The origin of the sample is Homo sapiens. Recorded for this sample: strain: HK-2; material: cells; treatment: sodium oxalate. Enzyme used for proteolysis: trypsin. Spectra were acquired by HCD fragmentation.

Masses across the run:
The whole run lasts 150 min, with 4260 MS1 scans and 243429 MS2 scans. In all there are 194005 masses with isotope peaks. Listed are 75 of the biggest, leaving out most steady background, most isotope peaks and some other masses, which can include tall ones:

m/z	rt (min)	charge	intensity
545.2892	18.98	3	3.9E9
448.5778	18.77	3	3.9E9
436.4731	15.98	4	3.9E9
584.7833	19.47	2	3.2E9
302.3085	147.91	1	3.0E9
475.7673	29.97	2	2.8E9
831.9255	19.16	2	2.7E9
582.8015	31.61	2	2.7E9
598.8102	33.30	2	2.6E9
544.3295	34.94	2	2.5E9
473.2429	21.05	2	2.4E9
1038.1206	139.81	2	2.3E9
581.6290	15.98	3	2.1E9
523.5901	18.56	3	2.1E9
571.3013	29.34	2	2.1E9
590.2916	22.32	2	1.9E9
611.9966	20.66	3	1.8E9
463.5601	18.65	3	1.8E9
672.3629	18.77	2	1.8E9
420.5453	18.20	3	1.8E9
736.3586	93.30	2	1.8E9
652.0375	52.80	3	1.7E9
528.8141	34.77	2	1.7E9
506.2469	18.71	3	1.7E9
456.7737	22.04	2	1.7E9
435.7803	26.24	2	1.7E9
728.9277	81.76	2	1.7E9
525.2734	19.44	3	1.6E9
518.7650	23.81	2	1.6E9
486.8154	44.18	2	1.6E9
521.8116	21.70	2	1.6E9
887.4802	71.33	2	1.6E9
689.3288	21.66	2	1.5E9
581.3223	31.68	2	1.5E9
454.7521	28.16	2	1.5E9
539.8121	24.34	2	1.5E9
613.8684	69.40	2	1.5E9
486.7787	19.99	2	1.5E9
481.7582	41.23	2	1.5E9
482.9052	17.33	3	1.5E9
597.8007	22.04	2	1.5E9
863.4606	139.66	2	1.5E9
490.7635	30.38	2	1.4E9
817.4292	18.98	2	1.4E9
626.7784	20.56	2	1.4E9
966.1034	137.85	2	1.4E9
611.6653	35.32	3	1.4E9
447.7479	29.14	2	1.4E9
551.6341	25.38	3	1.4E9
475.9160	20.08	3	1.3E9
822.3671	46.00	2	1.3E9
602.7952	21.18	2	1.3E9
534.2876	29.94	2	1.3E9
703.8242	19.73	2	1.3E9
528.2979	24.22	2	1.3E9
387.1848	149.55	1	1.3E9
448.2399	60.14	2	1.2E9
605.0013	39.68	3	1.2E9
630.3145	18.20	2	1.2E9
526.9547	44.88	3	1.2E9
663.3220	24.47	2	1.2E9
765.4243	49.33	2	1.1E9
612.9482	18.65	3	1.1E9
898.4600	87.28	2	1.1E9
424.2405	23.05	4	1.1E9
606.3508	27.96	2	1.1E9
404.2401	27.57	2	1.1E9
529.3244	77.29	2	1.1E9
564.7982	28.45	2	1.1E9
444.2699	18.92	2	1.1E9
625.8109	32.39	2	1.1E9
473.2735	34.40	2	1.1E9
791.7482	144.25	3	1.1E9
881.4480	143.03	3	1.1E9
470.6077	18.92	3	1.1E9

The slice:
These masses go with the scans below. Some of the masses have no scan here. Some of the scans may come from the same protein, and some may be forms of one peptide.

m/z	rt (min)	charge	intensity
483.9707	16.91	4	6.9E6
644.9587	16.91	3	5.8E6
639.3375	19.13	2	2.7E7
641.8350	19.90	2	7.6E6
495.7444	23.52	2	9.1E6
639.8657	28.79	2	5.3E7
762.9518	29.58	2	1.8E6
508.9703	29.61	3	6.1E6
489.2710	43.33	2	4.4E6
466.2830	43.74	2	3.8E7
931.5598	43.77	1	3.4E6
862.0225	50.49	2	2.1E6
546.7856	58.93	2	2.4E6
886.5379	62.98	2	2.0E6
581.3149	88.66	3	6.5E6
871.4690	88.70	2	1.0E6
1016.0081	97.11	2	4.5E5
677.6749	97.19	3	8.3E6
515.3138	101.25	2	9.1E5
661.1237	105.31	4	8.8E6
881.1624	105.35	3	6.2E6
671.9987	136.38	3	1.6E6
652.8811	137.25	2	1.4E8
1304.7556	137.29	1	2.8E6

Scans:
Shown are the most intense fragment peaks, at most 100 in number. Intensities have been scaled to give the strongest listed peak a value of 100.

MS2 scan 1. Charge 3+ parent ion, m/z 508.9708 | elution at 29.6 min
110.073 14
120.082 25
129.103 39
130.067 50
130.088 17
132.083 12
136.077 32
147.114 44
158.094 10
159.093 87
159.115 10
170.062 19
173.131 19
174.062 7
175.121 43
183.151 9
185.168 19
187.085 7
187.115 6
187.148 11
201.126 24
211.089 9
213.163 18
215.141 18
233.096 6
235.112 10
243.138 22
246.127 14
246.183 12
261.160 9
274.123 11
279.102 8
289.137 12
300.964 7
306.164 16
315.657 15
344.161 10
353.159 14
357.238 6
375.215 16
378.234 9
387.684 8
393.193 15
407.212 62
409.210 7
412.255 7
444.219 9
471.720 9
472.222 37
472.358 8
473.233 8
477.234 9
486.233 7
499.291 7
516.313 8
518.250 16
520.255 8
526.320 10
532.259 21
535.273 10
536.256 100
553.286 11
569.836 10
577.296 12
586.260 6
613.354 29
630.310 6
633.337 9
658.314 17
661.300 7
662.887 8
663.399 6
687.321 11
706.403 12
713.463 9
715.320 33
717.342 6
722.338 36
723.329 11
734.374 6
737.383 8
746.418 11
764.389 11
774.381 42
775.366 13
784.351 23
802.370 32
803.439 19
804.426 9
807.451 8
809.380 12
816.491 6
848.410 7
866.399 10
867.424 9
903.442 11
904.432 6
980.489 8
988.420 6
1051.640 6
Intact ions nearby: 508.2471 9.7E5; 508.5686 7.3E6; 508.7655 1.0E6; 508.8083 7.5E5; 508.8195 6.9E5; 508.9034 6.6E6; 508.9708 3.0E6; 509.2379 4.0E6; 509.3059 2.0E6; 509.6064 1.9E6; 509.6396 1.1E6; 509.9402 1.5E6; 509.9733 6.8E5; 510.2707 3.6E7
Peak identities:
147.114 → y1 +K
246.183 → y2 +V
472.358 → y4 +LL
1051.640 → y10
526.320 → y10(2+)
569.836 → y11(2+) +S
613.354 → y12(2+) +S
662.887 → y13(2+) +V
706.403 → y14(2+) +S
201.126 → b2 +LS
129.103 → y1-18
130.088 → y1-17
173.131 → a2
110.073 → immonium H
Peptide call: LSVSSGGQHTVLLVK (confidence 0.90)
From: Regulator of chromosome condensation (RCC1, P18754)

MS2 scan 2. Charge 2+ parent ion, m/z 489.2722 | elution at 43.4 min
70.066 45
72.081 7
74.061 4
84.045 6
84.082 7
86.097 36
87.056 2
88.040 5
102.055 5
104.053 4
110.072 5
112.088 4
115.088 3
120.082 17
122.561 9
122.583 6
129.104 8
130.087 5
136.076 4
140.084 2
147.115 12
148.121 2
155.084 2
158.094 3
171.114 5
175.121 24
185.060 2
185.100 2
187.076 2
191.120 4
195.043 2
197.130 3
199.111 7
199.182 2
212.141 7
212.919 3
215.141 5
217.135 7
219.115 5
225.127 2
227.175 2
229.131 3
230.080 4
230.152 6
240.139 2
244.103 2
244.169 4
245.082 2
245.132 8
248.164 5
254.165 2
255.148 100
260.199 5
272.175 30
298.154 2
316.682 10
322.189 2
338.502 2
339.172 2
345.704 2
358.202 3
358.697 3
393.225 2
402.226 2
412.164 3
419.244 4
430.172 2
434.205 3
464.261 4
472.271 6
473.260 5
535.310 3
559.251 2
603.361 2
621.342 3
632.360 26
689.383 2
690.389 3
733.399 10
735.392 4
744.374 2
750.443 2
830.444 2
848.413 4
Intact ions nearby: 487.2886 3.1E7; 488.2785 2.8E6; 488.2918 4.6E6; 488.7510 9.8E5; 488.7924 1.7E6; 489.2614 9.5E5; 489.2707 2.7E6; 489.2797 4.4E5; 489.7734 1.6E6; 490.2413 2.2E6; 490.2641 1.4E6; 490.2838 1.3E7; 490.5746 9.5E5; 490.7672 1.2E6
Peak identities:
175.121 → y1 +R
322.189 → y2 +F
393.225 → y3 +A
464.261 → y4 +A
632.360 → y6 +PA
316.682 → y6(2+)
733.399 → y7 +T
830.444 → y8 +P
245.132 → b2 +FP
158.094 → y1-17
358.202 → y7-18(2+)
217.135 → a2
70.066 → immonium P
74.061 → immonium T
112.088 → immonium R-17
120.082 → immonium F
Peptide call: FPTPAAAFR (confidence 0.99)
From: NFU1 iron-sulfur cluster scaffold homolog, mitochondrial (NFU1, Q9UMS0)

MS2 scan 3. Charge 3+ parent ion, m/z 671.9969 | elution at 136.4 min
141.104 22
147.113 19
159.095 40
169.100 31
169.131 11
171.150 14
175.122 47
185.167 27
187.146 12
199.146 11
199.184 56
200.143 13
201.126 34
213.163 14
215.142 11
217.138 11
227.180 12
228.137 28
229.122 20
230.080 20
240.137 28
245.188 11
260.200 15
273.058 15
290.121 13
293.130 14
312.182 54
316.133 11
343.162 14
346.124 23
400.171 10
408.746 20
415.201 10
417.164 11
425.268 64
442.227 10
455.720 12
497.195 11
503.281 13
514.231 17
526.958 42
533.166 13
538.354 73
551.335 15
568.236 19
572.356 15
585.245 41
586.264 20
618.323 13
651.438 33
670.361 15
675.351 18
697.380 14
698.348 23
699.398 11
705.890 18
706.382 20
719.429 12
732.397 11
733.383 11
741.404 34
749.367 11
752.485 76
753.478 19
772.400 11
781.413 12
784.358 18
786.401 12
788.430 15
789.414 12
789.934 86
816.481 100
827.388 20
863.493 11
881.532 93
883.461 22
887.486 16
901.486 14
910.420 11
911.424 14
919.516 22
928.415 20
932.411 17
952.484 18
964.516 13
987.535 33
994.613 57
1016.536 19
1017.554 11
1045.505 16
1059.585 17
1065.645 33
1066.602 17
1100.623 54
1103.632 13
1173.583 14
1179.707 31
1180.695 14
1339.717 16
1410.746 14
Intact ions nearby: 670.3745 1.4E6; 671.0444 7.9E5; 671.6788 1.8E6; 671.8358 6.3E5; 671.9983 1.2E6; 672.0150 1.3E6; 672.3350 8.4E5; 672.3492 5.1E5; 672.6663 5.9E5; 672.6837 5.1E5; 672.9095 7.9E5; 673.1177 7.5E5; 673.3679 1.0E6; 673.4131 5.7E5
Peak identities:
175.122 → y1 +R
312.182 → y2 +H
425.268 → y3 +I
538.354 → y4 +L
651.438 → y5 +L
752.485 → y6 +T
881.532 → y7 +E
994.613 → y8 +L
1065.645 → y9 +A
1179.707 → y10 +N
1339.717 → y11 +C[+57.0215]
670.361 → y11(2+)
1410.746 → y12 +A
705.890 → y12(2+)
741.404 → y13(2+) +A
789.934 → y14(2+) +P
526.958 → y14(3+)
273.058 → b2 +C[+39.9949]E
533.166 → b4 +YP
697.380 → y12-17(2+)
732.397 → y13-18(2+)
781.413 → y14-17(2+)
911.424 → b16-18(2+)
240.137 → internal PAA
346.124 → internal AC[+57.0215]N
400.171 → internal PAAC[+57.0215]
Peptide call: C[+39.9949]EYPAAC[+57.0215]NALETLLIHR (confidence 0.75)
From: Delta-1-pyrroline-5-carboxylate synthase (ALDH18A1, P54886), if the peptide is right

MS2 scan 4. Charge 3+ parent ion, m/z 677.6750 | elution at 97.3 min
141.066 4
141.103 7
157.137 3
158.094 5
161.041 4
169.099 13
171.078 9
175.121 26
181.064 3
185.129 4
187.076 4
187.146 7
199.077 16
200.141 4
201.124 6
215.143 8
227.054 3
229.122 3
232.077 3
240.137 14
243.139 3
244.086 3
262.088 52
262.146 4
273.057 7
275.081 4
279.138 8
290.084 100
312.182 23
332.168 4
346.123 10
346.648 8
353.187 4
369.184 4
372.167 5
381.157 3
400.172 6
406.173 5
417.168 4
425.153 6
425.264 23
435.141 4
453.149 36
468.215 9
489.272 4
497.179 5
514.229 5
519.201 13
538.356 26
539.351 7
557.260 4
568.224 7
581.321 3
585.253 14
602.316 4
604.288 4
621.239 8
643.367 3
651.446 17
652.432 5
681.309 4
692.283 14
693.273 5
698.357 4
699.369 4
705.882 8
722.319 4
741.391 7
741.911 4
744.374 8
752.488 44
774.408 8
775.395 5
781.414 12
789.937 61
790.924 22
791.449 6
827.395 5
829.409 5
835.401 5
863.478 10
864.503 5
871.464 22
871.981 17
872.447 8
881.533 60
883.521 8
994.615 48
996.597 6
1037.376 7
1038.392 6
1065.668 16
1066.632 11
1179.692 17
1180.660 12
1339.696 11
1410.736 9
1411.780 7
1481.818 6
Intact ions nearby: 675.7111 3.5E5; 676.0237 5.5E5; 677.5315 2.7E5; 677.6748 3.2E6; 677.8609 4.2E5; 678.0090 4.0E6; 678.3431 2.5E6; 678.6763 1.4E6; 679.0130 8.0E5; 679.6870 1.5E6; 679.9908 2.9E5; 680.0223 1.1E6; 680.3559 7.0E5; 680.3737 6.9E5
Peak identities:
175.121 → y1 +R
312.182 → y2 +H
425.264 → y3 +I
538.356 → y4 +L
651.446 → y5 +L
752.488 → y6 +T
881.533 → y7 +E
994.615 → y8 +L
1065.668 → y9 +A
1179.692 → y10 +N
1339.696 → y11 +C[+57.0215]
1410.736 → y12 +A
705.882 → y12(2+)
1481.818 → y13 +A
741.391 → y13(2+)
789.937 → y14(2+) +P
871.464 → y15(2+) +Y
290.084 → b2 +C[+57.0215]E
453.149 → b3 +Y
621.239 → b5 +PA
692.283 → b6 +A
1037.376 → b9 +C[+57.0215]NA
158.094 → y1-17
864.503 → y7-17
781.414 → y14-17(2+)
435.141 → b3-18
262.088 → a2
425.153 → a3
141.103 → internal PA-28
157.137 → internal AL-28
169.099 → internal PA
185.129 → internal AL
187.146 → internal TL-28
215.143 → internal TL
232.077 → internal AC[+57.0215]
240.137 → internal PAA
346.123 → internal AC[+57.0215]N
400.172 → internal PAAC[+57.0215]
585.253 → internal PAAC[+57.0215]NA
Peptide call: C[+57.0215]EYPAAC[+57.0215]NALETLLIHR (confidence 0.99)
From: Delta-1-pyrroline-5-carboxylate synthase (ALDH18A1, P54886)

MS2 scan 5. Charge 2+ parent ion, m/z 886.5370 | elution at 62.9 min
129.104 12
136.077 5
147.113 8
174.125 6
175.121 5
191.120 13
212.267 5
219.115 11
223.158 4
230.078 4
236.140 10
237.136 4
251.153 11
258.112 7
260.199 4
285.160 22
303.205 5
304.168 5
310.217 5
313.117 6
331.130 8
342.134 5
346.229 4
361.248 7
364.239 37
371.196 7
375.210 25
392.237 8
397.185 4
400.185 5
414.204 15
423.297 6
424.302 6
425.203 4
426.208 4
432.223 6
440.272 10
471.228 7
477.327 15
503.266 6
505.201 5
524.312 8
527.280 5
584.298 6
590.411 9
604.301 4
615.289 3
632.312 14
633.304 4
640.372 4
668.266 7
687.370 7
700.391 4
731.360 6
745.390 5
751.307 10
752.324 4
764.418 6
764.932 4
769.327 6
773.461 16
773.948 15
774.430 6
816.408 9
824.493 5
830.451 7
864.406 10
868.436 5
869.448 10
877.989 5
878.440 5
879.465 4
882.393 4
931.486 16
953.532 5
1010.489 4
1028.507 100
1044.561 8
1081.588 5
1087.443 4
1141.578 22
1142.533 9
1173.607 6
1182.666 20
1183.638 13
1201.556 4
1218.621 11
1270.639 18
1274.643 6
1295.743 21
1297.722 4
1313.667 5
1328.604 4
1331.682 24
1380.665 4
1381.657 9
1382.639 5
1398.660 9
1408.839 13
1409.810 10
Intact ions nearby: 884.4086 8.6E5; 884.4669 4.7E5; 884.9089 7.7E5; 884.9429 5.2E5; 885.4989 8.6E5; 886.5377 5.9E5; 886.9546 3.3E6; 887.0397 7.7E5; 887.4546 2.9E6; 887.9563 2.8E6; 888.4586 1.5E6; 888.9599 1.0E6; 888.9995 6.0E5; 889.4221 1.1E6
Peak identities:
147.113 → y1 +K
303.205 → y3 +GV
440.272 → y4 +H
640.372 → y6 +SI
824.493 → y8 +AL
953.532 → y9 +E
1081.588 → y10 +Q
1182.666 → y11 +T
1295.743 → y12 +L
1408.839 → y13 +L
773.461 → y14(2+) +H
364.239 → b3 +ILH
477.327 → b4 +L
590.411 → b5 +L
129.104 → y1-18
764.932 → y14-17(2+)
346.229 → b3-18
Peptide call: ILHLLTQEALSIHGVK (confidence 0.99)
From: Delta-1-pyrroline-5-carboxylate synthase (ALDH18A1, P54886)

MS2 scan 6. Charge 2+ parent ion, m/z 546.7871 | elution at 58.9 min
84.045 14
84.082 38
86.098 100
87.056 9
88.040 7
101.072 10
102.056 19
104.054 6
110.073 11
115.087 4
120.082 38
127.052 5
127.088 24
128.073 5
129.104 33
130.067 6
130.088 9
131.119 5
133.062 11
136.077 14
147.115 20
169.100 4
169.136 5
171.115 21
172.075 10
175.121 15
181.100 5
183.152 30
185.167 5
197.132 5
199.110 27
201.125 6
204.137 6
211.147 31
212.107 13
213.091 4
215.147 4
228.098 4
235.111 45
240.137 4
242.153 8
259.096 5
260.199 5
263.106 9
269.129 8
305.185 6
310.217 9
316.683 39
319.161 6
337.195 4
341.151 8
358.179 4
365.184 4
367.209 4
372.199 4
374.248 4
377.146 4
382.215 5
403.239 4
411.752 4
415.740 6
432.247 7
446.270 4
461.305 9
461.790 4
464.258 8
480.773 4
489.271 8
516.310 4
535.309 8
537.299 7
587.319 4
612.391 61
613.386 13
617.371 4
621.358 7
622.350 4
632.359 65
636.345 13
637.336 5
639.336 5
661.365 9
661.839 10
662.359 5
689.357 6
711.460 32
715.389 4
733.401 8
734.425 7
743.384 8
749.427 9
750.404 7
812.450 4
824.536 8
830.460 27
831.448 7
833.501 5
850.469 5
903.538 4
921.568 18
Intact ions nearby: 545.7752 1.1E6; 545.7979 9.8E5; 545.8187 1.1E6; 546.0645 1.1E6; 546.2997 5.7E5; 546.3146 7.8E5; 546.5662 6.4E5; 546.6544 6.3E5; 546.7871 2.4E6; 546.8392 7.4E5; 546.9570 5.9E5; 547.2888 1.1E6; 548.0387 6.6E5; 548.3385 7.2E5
Compared with scan 2, the neutral mass is about 115.03 Da heavier. Recurring here: that scan's y1, y6, y6(2+), y7 and y8.
Peak identities:
175.121 → y1 +R
535.309 → y5
632.359 → y6 +P
316.683 → y6(2+)
733.401 → y7 +T
367.209 → y7(2+)
830.460 → y8 +P
415.740 → y8(2+)
489.271 → y9(2+) +F
263.106 → b2 +DF
715.389 → y7-18
812.450 → y8-18
88.040 → a1
235.111 → a2
240.137 → internal PAA
120.082 → immonium F
Peptide call: DFPTPAAAFR (confidence 0.99)
From: NFU1 iron-sulfur cluster scaffold homolog, mitochondrial (NFU1, Q9UMS0)

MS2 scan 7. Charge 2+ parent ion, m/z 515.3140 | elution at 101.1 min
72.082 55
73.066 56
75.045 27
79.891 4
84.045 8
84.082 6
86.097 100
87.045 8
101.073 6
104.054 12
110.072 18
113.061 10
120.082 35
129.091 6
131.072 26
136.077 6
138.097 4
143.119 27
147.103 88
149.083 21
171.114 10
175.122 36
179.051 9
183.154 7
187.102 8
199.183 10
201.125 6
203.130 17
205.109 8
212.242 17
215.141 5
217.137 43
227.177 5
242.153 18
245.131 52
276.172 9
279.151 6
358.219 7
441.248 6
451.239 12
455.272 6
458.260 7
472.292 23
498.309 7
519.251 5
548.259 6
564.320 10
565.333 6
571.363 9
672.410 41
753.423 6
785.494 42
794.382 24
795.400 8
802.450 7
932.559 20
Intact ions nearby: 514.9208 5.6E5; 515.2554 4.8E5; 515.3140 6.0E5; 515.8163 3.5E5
Peak identities:
175.122 → y1 +R
472.292 → y4 +PLS
571.363 → y5 +V
672.410 → y6 +T
785.494 → y7 +I
932.559 → y8 +F
245.131 → b2 +PF
358.219 → b3 +I
455.272 → y4-17
217.137 → a2
201.125 → internal TV
215.141 → internal IT
72.082 → immonium V
86.097 → immonium L/I
120.082 → immonium F
Peptide call: PFITVPLSR (confidence 0.99)
From: Delta-1-pyrroline-5-carboxylate synthase (ALDH18A1, P54886)

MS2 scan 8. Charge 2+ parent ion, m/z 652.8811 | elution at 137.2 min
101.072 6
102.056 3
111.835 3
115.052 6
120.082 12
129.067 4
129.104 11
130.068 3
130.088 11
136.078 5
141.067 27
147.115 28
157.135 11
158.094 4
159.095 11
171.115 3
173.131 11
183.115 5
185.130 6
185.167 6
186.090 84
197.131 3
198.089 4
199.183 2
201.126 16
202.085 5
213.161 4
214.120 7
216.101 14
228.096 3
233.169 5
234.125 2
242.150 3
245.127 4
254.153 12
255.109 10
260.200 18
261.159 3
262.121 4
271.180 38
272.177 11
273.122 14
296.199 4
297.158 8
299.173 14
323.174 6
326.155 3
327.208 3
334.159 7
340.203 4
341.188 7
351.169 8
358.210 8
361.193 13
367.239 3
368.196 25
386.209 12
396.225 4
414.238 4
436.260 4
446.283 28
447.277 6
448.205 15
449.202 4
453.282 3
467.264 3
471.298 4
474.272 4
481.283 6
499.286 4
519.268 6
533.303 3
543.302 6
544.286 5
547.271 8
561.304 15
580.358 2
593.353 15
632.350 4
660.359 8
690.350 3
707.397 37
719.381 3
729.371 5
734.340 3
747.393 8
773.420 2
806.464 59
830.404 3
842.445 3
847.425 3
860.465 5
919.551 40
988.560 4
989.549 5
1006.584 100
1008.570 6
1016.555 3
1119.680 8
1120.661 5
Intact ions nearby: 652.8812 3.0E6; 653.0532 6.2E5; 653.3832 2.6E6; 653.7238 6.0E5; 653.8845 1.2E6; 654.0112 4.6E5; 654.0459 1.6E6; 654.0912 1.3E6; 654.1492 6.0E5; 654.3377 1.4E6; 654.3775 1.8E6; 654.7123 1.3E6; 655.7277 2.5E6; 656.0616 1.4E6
Peak identities:
806.464 → y8
919.551 → y9 +I
1006.584 → y10 +S
186.090 → b2 +QG
299.173 → b3 +L
386.209 → b4 +S
988.560 → b10
989.549 → y10-17
368.196 → b4-18
481.283 → b5-18
101.072 → a1
158.094 → a2
271.180 → a3
214.120 → internal AAA
327.208 → internal ALAA
120.082 → immonium F
Peptide call: QGLSIFSALAAAR (confidence 0.90)
From: Taste receptor type 1 member 3 (TAS1R3, Q7RTX0)

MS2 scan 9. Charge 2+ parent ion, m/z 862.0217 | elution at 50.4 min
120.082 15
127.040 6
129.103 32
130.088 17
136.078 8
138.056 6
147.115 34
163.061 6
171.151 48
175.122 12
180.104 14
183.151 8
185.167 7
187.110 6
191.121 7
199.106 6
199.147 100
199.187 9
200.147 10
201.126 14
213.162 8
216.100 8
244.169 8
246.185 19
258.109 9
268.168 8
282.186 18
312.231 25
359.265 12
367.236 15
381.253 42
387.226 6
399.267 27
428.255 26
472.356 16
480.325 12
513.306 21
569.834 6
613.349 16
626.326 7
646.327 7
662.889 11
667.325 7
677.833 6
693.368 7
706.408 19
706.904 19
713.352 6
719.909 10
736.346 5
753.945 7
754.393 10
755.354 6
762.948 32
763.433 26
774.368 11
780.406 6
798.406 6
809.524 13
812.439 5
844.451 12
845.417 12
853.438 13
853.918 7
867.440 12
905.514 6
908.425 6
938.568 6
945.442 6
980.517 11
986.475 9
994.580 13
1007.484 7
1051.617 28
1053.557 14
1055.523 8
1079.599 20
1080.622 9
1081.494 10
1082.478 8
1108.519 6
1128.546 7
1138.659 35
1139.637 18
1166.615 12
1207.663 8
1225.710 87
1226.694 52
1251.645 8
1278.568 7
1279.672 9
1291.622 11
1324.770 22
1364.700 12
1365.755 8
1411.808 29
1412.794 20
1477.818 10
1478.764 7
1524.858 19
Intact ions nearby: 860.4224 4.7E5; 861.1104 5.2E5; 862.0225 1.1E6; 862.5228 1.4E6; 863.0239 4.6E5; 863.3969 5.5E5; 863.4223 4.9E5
Against scan 1, this peptide measures about 198.14 Da heavier. The peaks in common include that scan's y1, y2, y4, y10, y11(2+), y12(2+), y13(2+) and y14(2+). Moved by the same mass: scan 1's b2 to 399.267 (b4 here).
Peak identities:
147.115 → y1 +K
246.185 → y2 +V
359.265 → y3 +L
472.356 → y4 +L
809.524 → y7 +HTV
1051.617 → y10 +GGQ
1138.659 → y11 +S
569.834 → y11(2+)
1225.710 → y12 +S
613.349 → y12(2+)
1324.770 → y13 +V
662.889 → y13(2+)
1411.808 → y14 +S
706.408 → y14(2+)
1524.858 → y15 +L
762.948 → y15(2+)
199.147 → b2 +VV
312.231 → b3 +L
399.267 → b4 +S
1251.645 → b13
626.326 → b13(2+)
1477.818 → b15 +LL
129.103 → y1-18
130.088 → y1-17
1207.663 → y12-18
753.945 → y15-18(2+)
381.253 → b4-18
480.325 → b5-18
171.151 → a2
185.167 → internal VL-28
187.110 → internal SV
201.126 → internal LS
213.162 → internal VL
387.226 → internal LSVS
706.904 → y14(2+) iso1
Peptide call: VVLSVSSGGQHTVLLVK (confidence 0.99)
From: Regulator of chromosome condensation (RCC1, P18754)

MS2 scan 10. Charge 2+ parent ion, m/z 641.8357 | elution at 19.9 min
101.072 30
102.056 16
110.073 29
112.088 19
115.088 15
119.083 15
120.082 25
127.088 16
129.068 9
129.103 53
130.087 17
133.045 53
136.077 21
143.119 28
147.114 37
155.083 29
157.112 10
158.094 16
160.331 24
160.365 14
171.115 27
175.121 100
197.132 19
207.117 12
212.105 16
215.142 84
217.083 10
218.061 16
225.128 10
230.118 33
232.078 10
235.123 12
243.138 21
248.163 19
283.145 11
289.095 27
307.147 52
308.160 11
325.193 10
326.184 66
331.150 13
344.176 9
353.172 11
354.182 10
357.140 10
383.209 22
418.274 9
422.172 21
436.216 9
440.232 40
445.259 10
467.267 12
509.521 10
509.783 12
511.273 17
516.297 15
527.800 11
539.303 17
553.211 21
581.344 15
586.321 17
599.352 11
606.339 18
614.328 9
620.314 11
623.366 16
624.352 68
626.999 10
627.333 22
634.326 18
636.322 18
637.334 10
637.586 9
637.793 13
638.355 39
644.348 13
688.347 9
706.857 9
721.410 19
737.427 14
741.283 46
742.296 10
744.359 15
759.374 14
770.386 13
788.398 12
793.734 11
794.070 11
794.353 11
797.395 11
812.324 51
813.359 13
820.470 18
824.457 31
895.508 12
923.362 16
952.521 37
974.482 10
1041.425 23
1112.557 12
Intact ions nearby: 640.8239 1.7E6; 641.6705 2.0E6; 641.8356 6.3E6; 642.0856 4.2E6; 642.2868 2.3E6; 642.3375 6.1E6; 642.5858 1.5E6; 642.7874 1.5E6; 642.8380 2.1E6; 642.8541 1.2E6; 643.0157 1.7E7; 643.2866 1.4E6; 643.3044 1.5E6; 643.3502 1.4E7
Peak identities:
147.114 → y1 +K
248.163 → y2 +T
418.274 → y4 +AV
581.344 → y5 +Y
638.355 → y6 +G
737.427 → y7 +V
824.457 → y8 +S
895.508 → y9 +A
952.521 → y10 +G
1112.557 → y11 +C[+57.0215]
171.115 → b2 +VA
331.150 → b3 +C[+57.0215]
129.103 → y1-18
130.087 → y1-17
143.119 → a2
133.045 → immonium C(cam)
136.077 → immonium Y
Peptide call: VAC[+57.0215]GASVGYAVTK (confidence 0.90)
From: Regulator of chromosome condensation (RCC1, P18754)

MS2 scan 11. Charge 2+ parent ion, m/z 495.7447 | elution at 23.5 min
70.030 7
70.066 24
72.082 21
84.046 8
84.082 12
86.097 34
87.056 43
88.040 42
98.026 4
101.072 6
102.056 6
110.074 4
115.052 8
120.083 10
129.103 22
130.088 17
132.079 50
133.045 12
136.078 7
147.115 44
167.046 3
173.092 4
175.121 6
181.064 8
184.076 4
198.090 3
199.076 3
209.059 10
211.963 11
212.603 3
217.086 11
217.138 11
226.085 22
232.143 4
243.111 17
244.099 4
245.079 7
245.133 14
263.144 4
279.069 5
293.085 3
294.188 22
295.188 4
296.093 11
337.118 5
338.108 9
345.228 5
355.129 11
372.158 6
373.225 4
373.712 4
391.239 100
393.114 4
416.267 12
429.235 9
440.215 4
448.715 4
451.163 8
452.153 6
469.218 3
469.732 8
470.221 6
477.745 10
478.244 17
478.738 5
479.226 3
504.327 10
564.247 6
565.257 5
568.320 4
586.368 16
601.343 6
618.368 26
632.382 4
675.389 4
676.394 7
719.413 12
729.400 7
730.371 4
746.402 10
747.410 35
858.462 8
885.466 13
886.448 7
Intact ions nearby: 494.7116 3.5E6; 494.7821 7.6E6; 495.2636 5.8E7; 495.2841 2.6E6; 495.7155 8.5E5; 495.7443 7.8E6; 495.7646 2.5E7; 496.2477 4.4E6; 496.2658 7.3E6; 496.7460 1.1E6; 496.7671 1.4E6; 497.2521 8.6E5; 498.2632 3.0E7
Peak identities:
175.121 → y1 +R
232.143 → y2 +G
345.228 → y3 +L
416.267 → y4 +A
586.368 → y6 +GL
746.402 → y7 +C[+57.0215]
373.712 → y7(2+)
245.079 → b2 +DE
88.040 → a1
217.086 → a2
84.046 → immonium E-18
86.097 → immonium L/I
102.056 → immonium E
133.045 → immonium C(cam)
Peptide call: DEC[+57.0215]GLALGR (confidence 0.80)
From: Delta-1-pyrroline-5-carboxylate synthase (ALDH18A1, P54886), if the peptide is right

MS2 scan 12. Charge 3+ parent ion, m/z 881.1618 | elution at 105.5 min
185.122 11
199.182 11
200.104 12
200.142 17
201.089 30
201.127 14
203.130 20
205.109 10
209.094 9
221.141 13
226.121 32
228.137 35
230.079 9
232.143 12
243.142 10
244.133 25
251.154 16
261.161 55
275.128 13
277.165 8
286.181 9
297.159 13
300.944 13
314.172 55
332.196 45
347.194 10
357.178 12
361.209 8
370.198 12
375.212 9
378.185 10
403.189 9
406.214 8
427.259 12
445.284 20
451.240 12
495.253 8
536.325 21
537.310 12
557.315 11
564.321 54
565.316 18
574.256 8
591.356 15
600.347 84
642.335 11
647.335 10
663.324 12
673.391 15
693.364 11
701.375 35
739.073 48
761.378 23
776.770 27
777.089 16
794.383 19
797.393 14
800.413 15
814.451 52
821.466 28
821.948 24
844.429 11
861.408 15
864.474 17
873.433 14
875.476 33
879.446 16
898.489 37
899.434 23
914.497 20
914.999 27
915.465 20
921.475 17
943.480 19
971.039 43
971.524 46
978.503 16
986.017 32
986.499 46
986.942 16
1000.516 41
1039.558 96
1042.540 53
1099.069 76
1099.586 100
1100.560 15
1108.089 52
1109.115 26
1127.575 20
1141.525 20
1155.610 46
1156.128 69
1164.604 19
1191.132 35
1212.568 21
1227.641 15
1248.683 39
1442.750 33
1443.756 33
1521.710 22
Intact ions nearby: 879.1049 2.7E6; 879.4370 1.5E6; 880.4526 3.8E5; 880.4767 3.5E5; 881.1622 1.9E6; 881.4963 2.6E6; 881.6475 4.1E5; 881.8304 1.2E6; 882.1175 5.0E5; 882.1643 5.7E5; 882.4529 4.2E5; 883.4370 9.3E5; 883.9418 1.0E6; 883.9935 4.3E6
Peak identities:
261.161 → y2 +NK
332.196 → y3 +A
445.284 → y4 +L
600.347 → y10(2+)
821.466 → y14(2+)
914.497 → y16(2+) +AD
971.039 → y17(2+) +L
1039.558 → y18(2+) +H
1108.089 → y19(2+) +H
201.089 → b2 +AE
314.172 → b3 +I
427.259 → b4 +I
564.321 → b5 +H
701.375 → b6 +H
814.451 → b7 +L
1000.516 → b9 +AD
557.315 → b10(2+) +L
1442.750 → b13 +LTD
921.475 → b16(2+) +QRD
986.017 → b17(2+) +E
1042.540 → b18(2+) +I
1099.069 → b19(2+) +L
1155.610 → b20(2+) +L
1191.132 → b21(2+) +A
244.133 → y2-17
898.489 → y8-17
1099.586 → y19-17(2+)
1156.128 → y20-17(2+)
286.181 → a3
536.325 → a5
875.476 → p-17(3+)
275.128 → internal HH
914.999 → y16(2+) iso1
1443.756 → b13 iso1
Peptide call: AEIIHHLADLLTDQRDEILLANK (confidence 0.99)
From: Delta-1-pyrroline-5-carboxylate synthase (ALDH18A1, P54886)

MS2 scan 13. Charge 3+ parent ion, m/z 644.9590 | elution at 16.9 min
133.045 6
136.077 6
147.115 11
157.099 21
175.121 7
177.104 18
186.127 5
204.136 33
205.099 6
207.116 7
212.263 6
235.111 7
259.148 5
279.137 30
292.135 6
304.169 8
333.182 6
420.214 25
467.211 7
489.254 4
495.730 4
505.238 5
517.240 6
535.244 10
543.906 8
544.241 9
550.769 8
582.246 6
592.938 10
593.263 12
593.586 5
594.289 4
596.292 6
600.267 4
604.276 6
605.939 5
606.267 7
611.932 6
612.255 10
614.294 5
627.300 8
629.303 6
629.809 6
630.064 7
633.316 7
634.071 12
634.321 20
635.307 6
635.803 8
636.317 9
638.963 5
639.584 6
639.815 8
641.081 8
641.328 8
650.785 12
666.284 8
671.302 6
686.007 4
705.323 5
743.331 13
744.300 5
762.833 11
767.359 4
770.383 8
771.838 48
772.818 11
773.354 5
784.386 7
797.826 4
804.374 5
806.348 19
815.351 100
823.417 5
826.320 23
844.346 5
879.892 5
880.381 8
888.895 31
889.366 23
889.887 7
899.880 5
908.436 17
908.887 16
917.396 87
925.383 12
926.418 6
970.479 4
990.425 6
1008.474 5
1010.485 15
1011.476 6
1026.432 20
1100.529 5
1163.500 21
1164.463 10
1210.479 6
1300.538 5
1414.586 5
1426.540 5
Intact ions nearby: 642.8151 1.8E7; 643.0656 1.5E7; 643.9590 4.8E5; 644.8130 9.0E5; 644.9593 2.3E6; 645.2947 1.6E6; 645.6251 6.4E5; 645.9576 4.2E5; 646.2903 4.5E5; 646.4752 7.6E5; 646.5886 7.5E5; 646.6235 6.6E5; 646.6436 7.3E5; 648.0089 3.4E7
Peak identities:
147.115 → y1 +K
204.136 → y2 +G
333.182 → y3 +E
420.214 → y4 +S
535.244 → y5 +D
666.284 → y6 +M
826.320 → y7 +C[+57.0215]
925.383 → y8 +V
1026.432 → y9 +T
1163.500 → y10 +H
582.246 → y10(2+)
1300.538 → y11 +H
650.785 → y11(2+)
743.331 → y13(2+) +GQ
771.838 → y14(2+) +G
815.351 → y15(2+) +S
543.906 → y15(3+)
888.895 → y16(2+) +F
917.396 → y17(2+) +G
611.932 → y17(3+)
157.099 → b2 +VG
304.169 → b3 +F
505.238 → b6 +SGG
633.316 → b7 +Q
1008.474 → b10 +HHT
186.127 → y2-18
517.240 → y5-18
762.833 → y14-18(2+)
806.348 → y15-18(2+)
879.892 → y16-18(2+)
880.381 → y16-17(2+)
908.887 → y17-17(2+)
495.730 → b10-18(2+)
638.963 → p-18(3+)
177.104 → internal GF-28
205.099 → internal GF
207.116 → internal FS-28
235.111 → internal FS
292.135 → internal GFS
133.045 → immonium C(cam)
544.241 → y15(3+) iso1
Peptide call: VGFSGGQHHTVC[+57.0215]MDSEGK (confidence 0.99)
From: Regulator of chromosome condensation (RCC1, P18754)

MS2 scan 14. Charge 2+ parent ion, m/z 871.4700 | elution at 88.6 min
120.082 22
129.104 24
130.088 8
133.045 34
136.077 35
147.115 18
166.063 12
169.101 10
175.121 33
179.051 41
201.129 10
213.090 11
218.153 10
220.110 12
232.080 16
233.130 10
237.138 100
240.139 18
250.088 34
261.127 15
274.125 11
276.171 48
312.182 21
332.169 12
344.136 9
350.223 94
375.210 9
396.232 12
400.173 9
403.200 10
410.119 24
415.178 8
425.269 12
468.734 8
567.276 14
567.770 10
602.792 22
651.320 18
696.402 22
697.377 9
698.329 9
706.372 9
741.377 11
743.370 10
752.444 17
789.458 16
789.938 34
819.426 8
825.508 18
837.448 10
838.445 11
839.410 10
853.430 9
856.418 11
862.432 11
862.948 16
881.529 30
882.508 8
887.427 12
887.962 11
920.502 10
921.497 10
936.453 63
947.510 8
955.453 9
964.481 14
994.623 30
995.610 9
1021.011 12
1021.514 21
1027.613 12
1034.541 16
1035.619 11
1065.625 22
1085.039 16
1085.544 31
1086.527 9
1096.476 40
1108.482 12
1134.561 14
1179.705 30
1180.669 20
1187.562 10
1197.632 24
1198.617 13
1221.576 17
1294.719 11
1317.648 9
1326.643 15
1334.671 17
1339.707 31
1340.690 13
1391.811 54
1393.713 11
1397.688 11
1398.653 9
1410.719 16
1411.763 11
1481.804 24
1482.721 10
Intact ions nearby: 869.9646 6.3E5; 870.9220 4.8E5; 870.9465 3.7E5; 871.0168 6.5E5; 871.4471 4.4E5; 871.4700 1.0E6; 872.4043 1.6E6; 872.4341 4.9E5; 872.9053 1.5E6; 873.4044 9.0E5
Relative to scan 4, the neutral mass is about 289.08 Da lighter. Recurring here: scan 4's y2, y3, y7, y8, y10, y11, y13 and y14(2+). Moved by the same mass: that scan's b5 to 332.169 (b3 here), b6 to 403.200 (b4 here).
Peak identities:
175.121 → y1 +R
312.182 → y2 +H
425.269 → y3 +I
881.529 → y7
994.623 → y8 +L
1065.625 → y9 +A
1179.705 → y10 +N
1339.707 → y11 +C[+57.0215]
1481.804 → y13 +AA
789.938 → y14(2+) +P
261.127 → b2 +YP
332.169 → b3 +A
403.200 → b4 +A
1317.648 → b12
1393.713 → y12-17
697.377 → y12-17(2+)
1187.562 → b11-17
233.130 → a2
375.210 → a4
862.948 → p-17(2+)
240.139 → internal PAA
133.045 → immonium C(cam)
136.077 → immonium Y
Peptide call: YPAAC[+57.0215]NALETLLIHR (confidence 0.99)
From: Delta-1-pyrroline-5-carboxylate synthase (ALDH18A1, P54886)

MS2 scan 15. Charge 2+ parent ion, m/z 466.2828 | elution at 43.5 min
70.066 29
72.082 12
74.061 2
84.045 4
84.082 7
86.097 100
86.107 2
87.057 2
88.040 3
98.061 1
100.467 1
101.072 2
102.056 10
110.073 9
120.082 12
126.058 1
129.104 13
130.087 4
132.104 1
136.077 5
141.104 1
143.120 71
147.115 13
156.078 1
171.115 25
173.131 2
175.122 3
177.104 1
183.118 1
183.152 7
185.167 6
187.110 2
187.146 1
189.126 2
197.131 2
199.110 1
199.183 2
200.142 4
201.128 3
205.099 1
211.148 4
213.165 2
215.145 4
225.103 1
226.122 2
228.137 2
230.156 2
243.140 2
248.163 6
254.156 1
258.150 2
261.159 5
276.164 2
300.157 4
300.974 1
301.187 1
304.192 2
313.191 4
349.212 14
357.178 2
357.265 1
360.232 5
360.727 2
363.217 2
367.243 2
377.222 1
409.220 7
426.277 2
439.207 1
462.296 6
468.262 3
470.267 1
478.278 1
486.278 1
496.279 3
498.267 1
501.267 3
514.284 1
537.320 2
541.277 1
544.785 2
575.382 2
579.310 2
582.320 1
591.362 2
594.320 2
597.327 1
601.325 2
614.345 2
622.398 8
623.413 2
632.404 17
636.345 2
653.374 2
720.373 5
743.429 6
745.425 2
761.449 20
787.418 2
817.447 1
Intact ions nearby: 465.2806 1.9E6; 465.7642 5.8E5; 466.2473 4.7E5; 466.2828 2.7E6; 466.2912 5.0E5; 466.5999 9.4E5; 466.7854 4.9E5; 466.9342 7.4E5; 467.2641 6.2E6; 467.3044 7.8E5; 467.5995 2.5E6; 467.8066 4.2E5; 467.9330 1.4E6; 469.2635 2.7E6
Peak identities:
147.115 → y1 +K
248.163 → y2 +T
349.212 → y3 +T
462.296 → y4 +L
575.382 → y5 +L
632.404 → y6 +G
761.449 → y7 +E
171.115 → b2 +GL
300.157 → b3 +E
357.178 → b4 +G
470.267 → b5 +L
129.104 → y1-18
130.087 → y1-17
230.156 → y2-18
743.429 → y7-18
143.120 → a2
74.061 → immonium T
84.045 → immonium E-18
84.082 → immonium K-17
86.097 → immonium L/I
102.056 → immonium E
Peptide call: GLEGLLTTK (confidence 0.99)
From: Delta-1-pyrroline-5-carboxylate synthase (ALDH18A1, P54886)

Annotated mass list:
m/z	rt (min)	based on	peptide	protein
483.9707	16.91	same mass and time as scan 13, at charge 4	VGFSGGQHHTVC[+57.0215]MDSEGK	RCC1
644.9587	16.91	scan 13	VGFSGGQHHTVC[+57.0215]MDSEGK	RCC1
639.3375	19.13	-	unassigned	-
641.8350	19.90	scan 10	VAC[+57.0215]GASVGYAVTK	RCC1
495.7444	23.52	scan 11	DEC[+57.0215]GLALGR (uncertain)	ALDH18A1, if the peptide is right
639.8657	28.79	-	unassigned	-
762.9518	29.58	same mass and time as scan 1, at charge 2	LSVSSGGQHTVLLVK	RCC1
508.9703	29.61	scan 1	LSVSSGGQHTVLLVK	RCC1
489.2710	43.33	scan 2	FPTPAAAFR	NFU1
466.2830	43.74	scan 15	GLEGLLTTK	ALDH18A1
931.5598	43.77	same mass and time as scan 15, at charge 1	GLEGLLTTK	ALDH18A1
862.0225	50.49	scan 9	VVLSVSSGGQHTVLLVK	RCC1
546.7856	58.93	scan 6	DFPTPAAAFR	NFU1
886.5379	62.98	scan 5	ILHLLTQEALSIHGVK	ALDH18A1
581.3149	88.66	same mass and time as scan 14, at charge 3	YPAAC[+57.0215]NALETLLIHR	ALDH18A1
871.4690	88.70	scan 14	YPAAC[+57.0215]NALETLLIHR	ALDH18A1
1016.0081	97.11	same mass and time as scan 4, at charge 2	C[+57.0215]EYPAAC[+57.0215]NALETLLIHR	ALDH18A1
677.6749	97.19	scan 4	C[+57.0215]EYPAAC[+57.0215]NALETLLIHR	ALDH18A1
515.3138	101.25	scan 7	PFITVPLSR	ALDH18A1
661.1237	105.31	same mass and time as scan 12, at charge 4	AEIIHHLADLLTDQRDEILLANK	ALDH18A1
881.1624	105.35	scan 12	AEIIHHLADLLTDQRDEILLANK	ALDH18A1
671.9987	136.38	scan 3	C[+39.9949]EYPAAC[+57.0215]NALETLLIHR (uncertain)	ALDH18A1, if the peptide is right
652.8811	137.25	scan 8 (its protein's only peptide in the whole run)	QGLSIFSALAAAR	TAS1R3 (rests on one peptide)
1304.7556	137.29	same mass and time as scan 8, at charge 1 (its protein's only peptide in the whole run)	QGLSIFSALAAAR	TAS1R3 (rests on one peptide)

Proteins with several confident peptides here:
- Scans 1, 9, 10 and 13: 4 peptides of Regulator of chromosome condensation (RCC1, P18754). These scans cover residues 297-314, 350-362 and 400-416 of its 421 residues.
- Scans 2 and 6: 2 peptides of NFU1 iron-sulfur cluster scaffold homolog, mitochondrial (NFU1, Q9UMS0). These scans cover residues 87-96 of its 254 residues.
- Scans 4, 5, 7, 12, 14 and 15: 6 peptides of Delta-1-pyrroline-5-carboxylate synthase (ALDH18A1, P54886). These scans cover residues 47-55, 386-408, 515-530, 606-622 and 753-761 of its 795 residues. Scans 3 and 11 may belong here too.